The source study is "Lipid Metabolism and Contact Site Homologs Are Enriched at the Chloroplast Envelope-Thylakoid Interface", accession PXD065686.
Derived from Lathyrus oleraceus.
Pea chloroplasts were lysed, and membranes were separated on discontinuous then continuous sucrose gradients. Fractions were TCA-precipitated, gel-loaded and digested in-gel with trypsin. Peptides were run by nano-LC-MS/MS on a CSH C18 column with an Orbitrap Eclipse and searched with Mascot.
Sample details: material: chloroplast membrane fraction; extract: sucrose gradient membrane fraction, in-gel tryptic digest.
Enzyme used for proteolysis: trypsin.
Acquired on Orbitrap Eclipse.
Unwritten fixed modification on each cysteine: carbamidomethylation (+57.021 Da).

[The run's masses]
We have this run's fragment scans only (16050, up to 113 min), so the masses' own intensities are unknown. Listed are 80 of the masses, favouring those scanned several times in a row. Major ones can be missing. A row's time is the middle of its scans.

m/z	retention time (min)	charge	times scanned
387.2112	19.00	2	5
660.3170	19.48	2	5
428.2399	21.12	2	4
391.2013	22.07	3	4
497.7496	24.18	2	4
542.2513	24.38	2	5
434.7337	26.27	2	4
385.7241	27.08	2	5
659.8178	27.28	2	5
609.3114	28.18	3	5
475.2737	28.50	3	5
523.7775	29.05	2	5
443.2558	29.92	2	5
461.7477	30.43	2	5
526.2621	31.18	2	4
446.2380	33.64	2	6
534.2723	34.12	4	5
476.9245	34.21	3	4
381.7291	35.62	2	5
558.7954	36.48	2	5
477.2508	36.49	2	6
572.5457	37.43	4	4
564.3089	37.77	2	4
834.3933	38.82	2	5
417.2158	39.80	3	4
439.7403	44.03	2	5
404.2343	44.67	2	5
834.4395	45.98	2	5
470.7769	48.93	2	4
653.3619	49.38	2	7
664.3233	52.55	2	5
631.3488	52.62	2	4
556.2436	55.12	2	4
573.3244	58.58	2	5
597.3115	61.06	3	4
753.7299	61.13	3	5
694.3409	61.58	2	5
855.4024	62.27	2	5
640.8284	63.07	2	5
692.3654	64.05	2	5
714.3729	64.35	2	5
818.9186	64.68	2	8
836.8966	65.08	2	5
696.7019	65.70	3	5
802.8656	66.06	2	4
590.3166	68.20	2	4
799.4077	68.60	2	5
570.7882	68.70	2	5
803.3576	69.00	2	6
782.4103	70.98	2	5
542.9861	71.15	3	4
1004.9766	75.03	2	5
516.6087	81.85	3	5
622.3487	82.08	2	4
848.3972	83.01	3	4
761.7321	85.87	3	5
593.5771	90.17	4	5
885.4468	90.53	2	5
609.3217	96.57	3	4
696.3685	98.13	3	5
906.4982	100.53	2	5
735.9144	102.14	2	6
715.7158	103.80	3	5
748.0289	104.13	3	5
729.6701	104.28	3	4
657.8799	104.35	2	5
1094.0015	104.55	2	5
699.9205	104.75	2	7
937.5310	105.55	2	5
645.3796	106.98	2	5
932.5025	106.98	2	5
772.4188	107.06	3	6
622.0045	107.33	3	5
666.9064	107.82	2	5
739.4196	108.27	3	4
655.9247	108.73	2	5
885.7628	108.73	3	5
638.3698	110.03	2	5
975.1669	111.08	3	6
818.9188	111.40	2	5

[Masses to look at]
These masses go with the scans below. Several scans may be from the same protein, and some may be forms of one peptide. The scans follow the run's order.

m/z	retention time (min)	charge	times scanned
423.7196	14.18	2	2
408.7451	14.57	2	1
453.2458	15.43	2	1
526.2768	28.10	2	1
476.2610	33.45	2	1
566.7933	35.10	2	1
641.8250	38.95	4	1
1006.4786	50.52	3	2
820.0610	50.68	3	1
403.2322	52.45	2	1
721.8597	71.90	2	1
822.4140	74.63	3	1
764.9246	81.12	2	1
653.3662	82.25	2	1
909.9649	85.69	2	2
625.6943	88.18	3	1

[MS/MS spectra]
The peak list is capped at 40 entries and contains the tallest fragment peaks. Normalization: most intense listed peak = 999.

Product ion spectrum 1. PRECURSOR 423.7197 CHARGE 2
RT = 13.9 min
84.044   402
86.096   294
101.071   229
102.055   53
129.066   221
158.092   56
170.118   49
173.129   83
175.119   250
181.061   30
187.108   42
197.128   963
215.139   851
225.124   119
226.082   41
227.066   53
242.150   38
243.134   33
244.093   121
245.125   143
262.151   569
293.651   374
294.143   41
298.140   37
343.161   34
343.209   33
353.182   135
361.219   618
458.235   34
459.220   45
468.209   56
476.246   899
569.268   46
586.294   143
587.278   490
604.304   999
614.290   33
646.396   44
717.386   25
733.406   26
Labelled peaks:
  84.044 immonium E-H2O
  86.096 immonium L/I
  101.071 immonium Q
  102.055 a1
  158.092 y1-NH3
  175.119 y1
  187.108 internal VS
  215.139 a2
  225.124 b2-H2O
  242.150 internal IQ
  243.134 b2
  244.093 internal QD
  245.125 y2-NH3
  262.151 y2
  293.651 y5-H2O²⁺
  294.143 y5-NH3²⁺
  343.161 internal QDV
  343.209 y3-H2O
  353.182 b3-H2O
  361.219 y3
  458.235 y4-H2O
  459.220 y4-NH3
  468.209 b4-H2O
  476.246 y4
  586.294 y5-H2O
  587.278 y5-NH3
  604.304 y5
  717.386 y6
Assignment: EIQDVSR
Confidence in the match: confident, 99%
Not ruled out: none in contention
Source protein: Sec-independent protein translocase protein TATB, chloroplastic (TATB, Q94G16)

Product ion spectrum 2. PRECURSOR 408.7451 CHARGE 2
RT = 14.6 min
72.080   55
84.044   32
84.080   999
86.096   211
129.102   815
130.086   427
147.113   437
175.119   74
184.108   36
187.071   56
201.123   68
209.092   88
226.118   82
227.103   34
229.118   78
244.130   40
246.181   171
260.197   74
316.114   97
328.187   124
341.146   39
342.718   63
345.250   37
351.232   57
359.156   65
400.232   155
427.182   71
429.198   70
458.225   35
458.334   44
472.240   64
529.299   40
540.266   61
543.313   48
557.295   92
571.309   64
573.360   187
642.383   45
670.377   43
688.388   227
Labelled peaks:
  72.080 immonium V
  84.080 immonium K-NH3
  86.096 immonium L/I
  129.102 y1-H2O
  130.086 y1-NH3
  147.113 y1
  201.123 internal DL-CO
  226.118 b2-H2O
  227.103 b2-NH3
  229.118 internal DL
  244.130 b2
  246.181 y2
  328.187 internal DLV
  341.146 b3-H2O
  342.718 y6-NH3²⁺
  345.250 y3
  351.232 y6²⁺
  359.156 b3
  400.232 precursor-NH3²⁺
  458.334 y4
  472.240 b4
  543.313 a5
  571.309 b5
  573.360 y5
  642.383 a6
  670.377 b6
Assignment: DKDLVVK
Confidence in the match: fairly confident, 90%
Not ruled out: KGEELLK [doubtful, 5%]

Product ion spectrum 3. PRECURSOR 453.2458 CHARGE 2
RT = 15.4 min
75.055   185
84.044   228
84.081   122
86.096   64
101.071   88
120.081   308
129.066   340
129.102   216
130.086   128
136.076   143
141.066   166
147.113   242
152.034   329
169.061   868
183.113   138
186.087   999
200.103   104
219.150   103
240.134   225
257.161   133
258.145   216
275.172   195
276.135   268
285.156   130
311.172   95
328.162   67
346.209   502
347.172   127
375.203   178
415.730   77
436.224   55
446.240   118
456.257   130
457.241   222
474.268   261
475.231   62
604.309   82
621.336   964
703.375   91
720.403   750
Labelled peaks:
  84.044 immonium Q-NH3
  84.081 immonium K-NH3
  101.071 immonium Q
  120.081 immonium F
  129.102 y1-H2O
  130.086 y1-NH3
  147.113 y1
  169.061 b2-NH3
  186.087 b2
  200.103 internal QA
  257.161 a3
  258.145 y2-NH3
  275.172 y2
  276.135 internal FQ
  285.156 b3
  311.172 y5²⁺
  328.162 internal QAQ
  346.209 y3
  347.172 internal FQA
  375.203 internal QVF
  446.240 internal VFQA
  456.257 y4-H2O
  457.241 y4-NH3
  474.268 y4
  475.231 internal FQAQ
  604.309 y5-NH3
  621.336 y5
  703.375 y6-NH3
  720.403 y6
Assignment: GQVFQAQK
Confidence in the match: confident, 99%
Not ruled out: none in contention
Source protein: Protein LUTEIN DEFICIENT 5, chloroplastic (KIW84_033458, A0A9D4XWY2)

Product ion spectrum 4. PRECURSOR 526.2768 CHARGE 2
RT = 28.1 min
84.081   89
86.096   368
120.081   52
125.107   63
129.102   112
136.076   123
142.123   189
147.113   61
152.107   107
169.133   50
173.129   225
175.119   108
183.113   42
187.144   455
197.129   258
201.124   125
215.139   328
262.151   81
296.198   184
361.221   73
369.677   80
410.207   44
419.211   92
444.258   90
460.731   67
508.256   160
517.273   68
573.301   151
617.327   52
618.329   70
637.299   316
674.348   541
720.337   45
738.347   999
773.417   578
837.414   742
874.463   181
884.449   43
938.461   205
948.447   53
Labelled peaks:
  86.096 immonium L/I
  173.129 internal TV-CO
  175.119 y1
  183.113 internal TV-H2O
  187.144 a2
  197.129 b2-H2O
  201.124 internal TV
  215.139 b2
  262.151 y2
  296.198 b3-H2O
  361.221 y3
  369.677 y6²⁺
  410.207 y7-H2O²⁺
  419.211 y7²⁺
  444.258 y4-CH4SO
  460.731 y8-H2O²⁺
  508.256 y4
  517.273 precursor-H2O²⁺
  573.301 y5-CH4SO
  637.299 y5
  674.348 y6-CH4SO
  720.337 y6-H2O
  738.347 y6
  773.417 y7-CH4SO
  837.414 y7
  874.463 y8-CH4SO
  938.461 y8
Assignment: LTVTEM[Oxidation]VSR
Confidence in the match: confident, 99%
Not ruled out: none in contention
Source protein: Uncharacterized protein (KIW84_073526, A0A9D4ZVQ1)

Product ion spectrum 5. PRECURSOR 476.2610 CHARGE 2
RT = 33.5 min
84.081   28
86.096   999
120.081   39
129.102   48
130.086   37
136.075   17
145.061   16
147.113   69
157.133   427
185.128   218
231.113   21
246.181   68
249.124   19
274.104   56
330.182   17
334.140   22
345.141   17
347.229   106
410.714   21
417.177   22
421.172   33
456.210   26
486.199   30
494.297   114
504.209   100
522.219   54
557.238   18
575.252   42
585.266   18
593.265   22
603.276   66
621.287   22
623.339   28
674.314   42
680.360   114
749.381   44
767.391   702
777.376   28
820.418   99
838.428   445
Labelled peaks:
  84.081 immonium K-NH3
  86.096 immonium L/I
  120.081 immonium F
  129.102 y1-H2O
  130.086 y1-NH3
  145.061 internal SG
  147.113 y1
  157.133 a2
  185.128 b2
  231.113 internal FT-H2O
  246.181 y2
  249.124 internal FT
  274.104 internal SGE
  334.140 internal GEF
  345.141 internal ASGE
  347.229 y3
  410.714 y8-H2O²⁺
  421.172 internal SGEF
  494.297 y4
  623.339 y5
  680.360 y6
  749.381 y7-H2O
  767.391 y7
  820.418 y8-H2O
  838.428 y8
Assignment: IASGEFTVK
Confidence in the match: confident, 99%
Not ruled out: none in contention
Source protein: Protein LUTEIN DEFICIENT 5, chloroplastic (KIW84_033458, A0A9D4XWY2)

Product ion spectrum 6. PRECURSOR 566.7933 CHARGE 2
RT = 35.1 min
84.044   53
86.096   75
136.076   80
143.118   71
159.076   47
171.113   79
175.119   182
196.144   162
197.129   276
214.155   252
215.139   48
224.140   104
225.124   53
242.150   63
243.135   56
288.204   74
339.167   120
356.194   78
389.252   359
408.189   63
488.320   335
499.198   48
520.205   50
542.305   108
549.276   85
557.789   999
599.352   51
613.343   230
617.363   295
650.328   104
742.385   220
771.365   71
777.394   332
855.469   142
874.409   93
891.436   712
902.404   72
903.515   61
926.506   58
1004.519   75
Labelled peaks:
  84.044 immonium E-H2O
  86.096 immonium L/I
  175.119 y1
  197.129 internal TI-H2O
  214.155 a2
  215.139 internal TI
  224.140 b2-H2O
  225.124 b2-NH3
  242.150 b2
  288.204 y2
  339.167 b3-NH3
  356.194 b3
  389.252 y3
  488.320 y4
  499.198 b4-NH3
  557.789 precursor-H2O²⁺
  599.352 y5-H2O
  617.363 y5
  777.394 y6
  874.409 y7-NH3
  891.436 y7
  1004.519 y8
Assignment: QLNCEVTIR
Confidence in the match: confident, 99%
Not ruled out: none in contention
Source protein: Biotin carboxyl carrier protein of acetyl-CoA carboxylase (KIW84_033407, A0A9D5AZX0)

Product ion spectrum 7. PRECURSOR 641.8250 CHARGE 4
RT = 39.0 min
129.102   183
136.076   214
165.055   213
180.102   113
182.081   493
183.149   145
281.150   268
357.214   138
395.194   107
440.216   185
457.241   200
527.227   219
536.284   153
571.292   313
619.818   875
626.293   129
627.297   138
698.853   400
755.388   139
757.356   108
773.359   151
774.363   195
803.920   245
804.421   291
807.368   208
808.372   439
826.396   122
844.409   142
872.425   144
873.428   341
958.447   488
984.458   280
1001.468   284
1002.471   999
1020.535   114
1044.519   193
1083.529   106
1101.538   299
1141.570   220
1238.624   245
Labelled peaks:
  129.102 y1-H2O
  357.214 b3
  536.284 y15³⁺
  571.292 y10²⁺
  619.818 y11²⁺
  698.853 y13²⁺
  755.388 y14²⁺
  803.920 y15²⁺
  804.421 y15²⁺ M+1
  826.396 b8-H2O
  844.409 b8
  958.447 b9
  1044.519 y9
  1141.570 y10
  1238.624 y11
Assignment: KVEPESSSNPLSAPPPKEDVAEEK
Confidence in the match: fairly confident, 90%
Not ruled out: none in contention
Source protein: Remorin (KIW84_065390, A0A9D4WFA4)

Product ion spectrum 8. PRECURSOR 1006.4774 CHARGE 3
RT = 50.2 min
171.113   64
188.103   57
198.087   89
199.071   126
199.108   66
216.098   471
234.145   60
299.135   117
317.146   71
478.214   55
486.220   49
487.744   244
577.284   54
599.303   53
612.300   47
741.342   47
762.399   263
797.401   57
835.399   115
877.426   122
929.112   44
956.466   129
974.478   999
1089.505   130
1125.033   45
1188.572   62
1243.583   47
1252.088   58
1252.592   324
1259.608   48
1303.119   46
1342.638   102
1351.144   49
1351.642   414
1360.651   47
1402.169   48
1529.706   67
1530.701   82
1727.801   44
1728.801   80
Labelled peaks:
  171.113 internal AV
  188.103 a2
  198.087 b2-H2O
  199.071 b2-NH3
  199.108 internal TP
  216.098 b2
  234.145 y2
  299.135 b3-H2O
  317.146 b3
  478.214 y4
  486.220 internal PSATE
  487.744 y9²⁺
  577.284 y5
  599.303 internal PSATEI
  612.300 b6
  762.399 y7
  877.426 y8
  956.466 y9-H2O
  974.478 y9
  1089.505 y10
  1188.572 y11
  1243.583 y24-NH3²⁺
  1252.088 y24²⁺
  1259.608 y12
  1342.638 y13-H2O
  1351.144 y26²⁺
  1360.651 y13
  1529.706 b15
  1530.701 b15 M+1
Assignment: NTTPTPSATEITNNSQTAVDPN[Deamidated]GKVDESK
Confidence in the match: confident, 99%
Not ruled out: none in contention
Source protein: Sec-independent protein translocase protein TATB, chloroplastic (TATB, Q94G16)

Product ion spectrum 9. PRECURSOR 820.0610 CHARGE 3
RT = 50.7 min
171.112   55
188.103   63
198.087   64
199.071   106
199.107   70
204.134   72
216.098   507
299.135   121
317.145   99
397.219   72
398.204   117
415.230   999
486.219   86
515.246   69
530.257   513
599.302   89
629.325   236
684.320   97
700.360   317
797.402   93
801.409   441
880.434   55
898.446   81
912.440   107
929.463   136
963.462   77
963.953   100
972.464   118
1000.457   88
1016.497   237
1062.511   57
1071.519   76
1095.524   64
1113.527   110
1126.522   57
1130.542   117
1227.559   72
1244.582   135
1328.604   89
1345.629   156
Compared with scan 8, the neutral mass is about 559.25 Da lighter. Shared peaks include scan 8's b2 and b3. Shifted by that mass: scan 8's y9 to 415.230 (y4 here), y10 to 530.257 (y5 here), y11 to 629.325 (y6 here), y12 to 700.360 (y7 here), y13 to 801.409 (y8 here).
Labelled peaks:
  171.112 internal AV
  188.103 a2
  198.087 b2-H2O
  199.071 b2-NH3
  199.107 internal TP
  204.134 y2
  216.098 b2
  299.135 b3-H2O
  317.145 b3
  397.219 y4-H2O
  398.204 y4-NH3
  415.230 y4
  486.219 internal PSATE
  515.246 b5
  530.257 y5
  599.302 internal PSATEI
  629.325 y6
  700.360 y7
  801.409 y8
  912.440 y9-NH3
  929.463 y9
  963.462 y19-H2O²⁺
  963.953 y19-NH3²⁺
  972.464 y19²⁺
  1000.457 b10
  1016.497 y10
  1062.511 y21-H2O²⁺
  1071.519 y21²⁺
  1095.524 b11-H2O
  1130.542 y11
  1227.559 y12-NH3
  1244.582 y12
  1328.604 y13-NH3
  1345.629 y13
Assignment: NTTPTPSATEITNNSQTAVDPNGK
Confidence in the match: confident, 99%
Not ruled out: none in contention
Source protein: Sec-independent protein translocase protein TATB, chloroplastic (TATB, Q94G16)

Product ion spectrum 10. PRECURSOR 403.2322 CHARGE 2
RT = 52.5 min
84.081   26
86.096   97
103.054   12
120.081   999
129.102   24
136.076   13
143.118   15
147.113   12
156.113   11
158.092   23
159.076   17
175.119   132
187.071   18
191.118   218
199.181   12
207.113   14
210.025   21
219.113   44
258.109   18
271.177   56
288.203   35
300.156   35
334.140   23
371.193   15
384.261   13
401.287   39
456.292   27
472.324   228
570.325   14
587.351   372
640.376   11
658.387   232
Labelled peaks:
  86.096 immonium L/I
  120.081 immonium F
  158.092 y1-NH3
  159.076 internal AD-CO
  175.119 y1
  187.071 internal AD
  191.118 a2
  219.113 b2
  258.109 internal ADA
  271.177 y2-NH3
  288.203 y2
  300.156 internal DAL
  334.140 b3
  371.193 internal ADAL
  384.261 y3-NH3
  401.287 y3
  472.324 y4
  570.325 y5-NH3
  587.351 y5
  640.376 y6-H2O
  658.387 y6
Assignment: FADALLR
Confidence in the match: confident, 99%
Not ruled out: none in contention
Source protein: Uncharacterized protein (KIW84_033593, A0A9D4XYY3)

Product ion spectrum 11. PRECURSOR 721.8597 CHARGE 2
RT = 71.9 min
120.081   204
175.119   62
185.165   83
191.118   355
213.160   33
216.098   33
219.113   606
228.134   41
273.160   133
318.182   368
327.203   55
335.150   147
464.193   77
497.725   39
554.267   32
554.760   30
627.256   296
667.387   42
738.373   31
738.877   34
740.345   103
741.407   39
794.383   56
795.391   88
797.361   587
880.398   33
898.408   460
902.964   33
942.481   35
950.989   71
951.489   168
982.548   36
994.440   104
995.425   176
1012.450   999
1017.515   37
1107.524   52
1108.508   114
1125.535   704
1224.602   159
Labelled peaks:
  120.081 immonium F
  175.119 y1
  185.165 internal VL-CO
  191.118 a2
  213.160 internal VL
  216.098 internal NT
  219.113 b2
  228.134 internal LN
  318.182 b3
  327.203 internal VLN
  335.150 y2
  464.193 y3
  497.725 y8-H2O²⁺
  554.267 y9-H2O²⁺
  554.760 y9-NH3²⁺
  627.256 y4
  740.345 y5
  797.361 y6
  880.398 y7-H2O
  898.408 y7
  994.440 y8-H2O
  995.425 y8-NH3
  1012.450 y8
  1107.524 y9-H2O
  1108.508 y9-NH3
  1125.535 y9
  1224.602 y10
Assignment: FAVLNTGIYECR
Confidence in the match: confident, 99%
Not ruled out: none in contention
Source protein: Rubredoxin-like domain-containing protein (KIW84_051357, A0A9D5ADT6)

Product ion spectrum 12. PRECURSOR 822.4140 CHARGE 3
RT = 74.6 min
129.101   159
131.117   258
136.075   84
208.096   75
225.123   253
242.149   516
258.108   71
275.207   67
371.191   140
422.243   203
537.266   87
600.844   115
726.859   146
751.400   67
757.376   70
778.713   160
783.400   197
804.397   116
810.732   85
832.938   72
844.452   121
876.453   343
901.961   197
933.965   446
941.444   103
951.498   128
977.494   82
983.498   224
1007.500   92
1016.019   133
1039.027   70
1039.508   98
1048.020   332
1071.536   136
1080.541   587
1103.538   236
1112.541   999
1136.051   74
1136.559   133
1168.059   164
Labelled peaks:
  129.101 y1-H2O
  225.123 b2-NH3
  242.149 b2
  258.108 internal QE
  275.207 y2
  371.191 b3
  422.243 y3
  537.266 y4
  726.859 y12²⁺
  751.400 y13-CH4SO²⁺
  783.400 y13²⁺
  832.938 y14²⁺
  844.452 y15-CH4SO²⁺
  876.453 y15²⁺
  901.961 y16-CH4SO²⁺
  933.965 y16²⁺
  951.498 y17-CH4SO²⁺
  977.494 y8
  983.498 y17²⁺
  1016.019 y18-CH4SO²⁺
  1039.508 y18-NH3²⁺
  1048.020 y18²⁺
  1080.541 y19-CH4SO²⁺
  1103.538 y19-H2O²⁺
  1112.541 y19²⁺
  1168.059 y20-NH3²⁺
Assignment: LQEEVDSVLGDRFPTIEDM[Oxidation]KK
Confidence in the match: confident, 99%
Not ruled out: none in contention
Source protein: Protein LUTEIN DEFICIENT 5, chloroplastic (KIW84_033458, A0A9D4XWY2)

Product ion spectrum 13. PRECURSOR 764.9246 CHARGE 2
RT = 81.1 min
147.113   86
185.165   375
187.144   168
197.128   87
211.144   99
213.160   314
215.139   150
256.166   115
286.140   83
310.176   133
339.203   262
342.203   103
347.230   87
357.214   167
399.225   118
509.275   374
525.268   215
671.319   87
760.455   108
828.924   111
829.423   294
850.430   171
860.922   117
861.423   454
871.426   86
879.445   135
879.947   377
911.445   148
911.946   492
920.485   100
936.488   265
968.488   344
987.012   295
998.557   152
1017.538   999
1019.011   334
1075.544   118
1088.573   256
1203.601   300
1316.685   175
Labelled peaks:
  147.113 y1
  185.165 a2
  213.160 b2
  342.203 internal LLD
  347.230 y3
  509.275 y10²⁺
  760.455 y8
  920.485 y9
  1017.538 y10
  1088.573 y11
  1203.601 y12
  1316.685 y13
Assignment: VLLDAPCSGLGVLSK
Confidence in the match: confident, 99%
Not ruled out: none in contention
Source protein: 16S rRNA (cytosine(967)-C(5))-methyltransferase (KIW84_020182, A0A9D4Y5N2)
Further peaks fit a co-eluting peptide: AALTITPRPPEFM[Oxidation]PLDSGAYK, 3+, precursor 764.40. Ions: b3 256.166, y2 310.176, b4 357.214, y5 525.268, y8 850.430

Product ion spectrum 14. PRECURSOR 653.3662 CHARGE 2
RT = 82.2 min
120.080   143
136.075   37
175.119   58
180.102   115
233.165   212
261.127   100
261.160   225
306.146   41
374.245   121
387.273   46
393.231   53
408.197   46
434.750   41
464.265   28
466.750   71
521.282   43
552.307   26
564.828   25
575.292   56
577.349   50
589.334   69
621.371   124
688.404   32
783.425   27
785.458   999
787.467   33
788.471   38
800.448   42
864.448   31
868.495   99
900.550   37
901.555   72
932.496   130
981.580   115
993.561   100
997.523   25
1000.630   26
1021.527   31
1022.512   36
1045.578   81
Labelled peaks:
  120.080 immonium F
  175.119 y1
  233.165 a2
  261.127 internal LM[Oxidation]
  261.160 b2
  374.245 b3
  387.273 y3
  393.231 y7²⁺
  408.197 internal FLM[Oxidation]
  434.750 y8-CH4SO²⁺
  466.750 y8²⁺
  521.282 b4
  589.334 y5
  621.371 precursor-CH4SO²⁺
  688.404 y6
  785.458 y7
  868.495 y8-CH4SO
  932.496 y8
  981.580 y9-CH4SO
  1045.578 y9
Assignment: IFLM[Oxidation]PVSDVIR
Confidence in the match: confident, 99%
Not ruled out: none in contention
Source protein: Beta-galactosidase (KIW84_030866, A0A9D4XTJ1)

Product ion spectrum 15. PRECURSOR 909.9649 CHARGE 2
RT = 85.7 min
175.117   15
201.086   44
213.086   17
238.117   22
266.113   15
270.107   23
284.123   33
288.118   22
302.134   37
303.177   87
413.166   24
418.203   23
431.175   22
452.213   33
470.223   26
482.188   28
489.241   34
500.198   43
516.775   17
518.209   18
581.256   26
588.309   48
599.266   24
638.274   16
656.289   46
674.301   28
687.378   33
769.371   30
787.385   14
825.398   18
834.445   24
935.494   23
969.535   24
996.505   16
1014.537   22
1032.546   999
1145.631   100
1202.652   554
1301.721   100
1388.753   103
Labelled peaks:
  175.117 y1
  201.086 internal AE
  213.086 b2-H2O
  270.107 internal AES-H2O
  284.123 b3-H2O
  288.118 internal AES
  302.134 b3
  303.177 y3
  413.166 b4-H2O
  418.203 y4
  431.175 b4
  489.241 y5
  500.198 b5-H2O
  516.775 y10²⁺
  518.209 b5
  588.309 y6
  599.266 b6-H2O
  656.289 b7-H2O
  674.301 b7
  687.378 y7
  769.371 b8-H2O
  787.385 b8
  834.445 y8
  935.494 y9
  1014.537 y10-H2O
  1032.546 y10
  1145.631 y11
  1202.652 y12
  1301.721 y13
  1388.753 y14
Assignment: ETAESVGLPTFVVADAGR
Confidence in the match: confident, 99%
Not ruled out: none in contention
Source protein: peptidyl-tRNA hydrolase (KIW84_050712, A0A9D5ACT9)

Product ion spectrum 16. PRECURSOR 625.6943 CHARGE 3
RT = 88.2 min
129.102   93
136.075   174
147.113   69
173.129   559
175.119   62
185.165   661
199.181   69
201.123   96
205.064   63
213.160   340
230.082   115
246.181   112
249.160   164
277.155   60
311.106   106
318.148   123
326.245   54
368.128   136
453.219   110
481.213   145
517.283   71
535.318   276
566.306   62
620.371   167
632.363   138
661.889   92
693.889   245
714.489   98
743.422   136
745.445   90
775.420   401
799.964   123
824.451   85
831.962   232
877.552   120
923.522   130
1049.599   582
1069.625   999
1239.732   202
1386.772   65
Labelled peaks:
  129.102 y1-H2O
  136.075 immonium Y
  147.113 y1
  185.165 a2
  205.064 internal M[Oxidation]G
  213.160 b2
  246.181 y2
  249.160 internal IY-CO
  277.155 internal IY
  311.106 internal YM[Oxidation]
  318.148 internal M[Oxidation]GL
  326.245 b3
  368.128 internal YM[Oxidation]G
  481.213 internal IYM[Oxidation]G
  517.283 y13³⁺
  535.318 y9²⁺
  620.371 y11²⁺
  632.363 y5
  661.889 y12-CH4SO²⁺
  693.889 y12²⁺
  743.422 y13-CH4SO²⁺
  745.445 y6
  775.420 y13²⁺
  799.964 y14-CH4SO²⁺
  831.962 y14²⁺
  1069.625 y9
  1239.732 y11
  1386.772 y12
Assignment: VIIYM[Oxidation]GLPNLLKEEVK
Confidence in the match: confident, 99%
Not ruled out: none in contention
Source protein: Small ribosomal subunit protein uS3c (rps3, D5MAM8)

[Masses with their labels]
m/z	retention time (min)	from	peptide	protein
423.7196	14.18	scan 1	EIQDVSR	TATB
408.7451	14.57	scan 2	DKDLVVK	-
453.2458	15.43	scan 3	GQVFQAQK	Protein LUTEIN DEFICIENT 5, chloroplastic (A0A9D4XWY2)
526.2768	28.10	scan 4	LTVTEM[Oxidation]VSR	Uncharacterized protein (A0A9D4ZVQ1)
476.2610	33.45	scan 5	IASGEFTVK	Protein LUTEIN DEFICIENT 5, chloroplastic (A0A9D4XWY2)
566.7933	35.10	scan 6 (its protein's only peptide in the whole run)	QLNCEVTIR	Biotin carboxyl carrier protein of acetyl-CoA carboxylase (A0A9D5AZX0) (rests on one peptide)
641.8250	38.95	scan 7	KVEPESSSNPLSAPPPKEDVAEEK	Remorin (A0A9D4WFA4)
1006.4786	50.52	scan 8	NTTPTPSATEITNNSQTAVDPN[Deamidated]GKVDESK	TATB
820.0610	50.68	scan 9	NTTPTPSATEITNNSQTAVDPNGK	TATB
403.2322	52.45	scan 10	FADALLR	Uncharacterized protein (A0A9D4XYY3)
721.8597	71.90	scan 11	FAVLNTGIYECR	Rubredoxin-like domain-containing protein (A0A9D5ADT6)
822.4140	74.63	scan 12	LQEEVDSVLGDRFPTIEDM[Oxidation]KK	Protein LUTEIN DEFICIENT 5, chloroplastic (A0A9D4XWY2)
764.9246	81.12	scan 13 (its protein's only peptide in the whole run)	VLLDAPCSGLGVLSK	16S rRNA (cytosine(967)-C(5))-methyltransferase (A0A9D4Y5N2) (rests on one peptide)
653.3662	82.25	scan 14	IFLM[Oxidation]PVSDVIR	Beta-galactosidase (A0A9D4XTJ1)
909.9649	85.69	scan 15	ETAESVGLPTFVVADAGR	peptidyl-tRNA hydrolase (A0A9D5ACT9)
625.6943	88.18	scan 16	VIIYM[Oxidation]GLPNLLKEEVK	rps3

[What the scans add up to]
- Scans 1, 8 and 9: 3 peptides of Sec-independent protein translocase protein TATB, chloroplastic (TATB, Q94G16). These scans cover residues 133-139 and 168-196 of its 261 residues.
- Scans 3, 5 and 12: 3 peptides of Protein LUTEIN DEFICIENT 5, chloroplastic (KIW84_033458, A0A9D4XWY2). These scans cover residues 96-104, 427-447 and 625-632 of its 633 residues.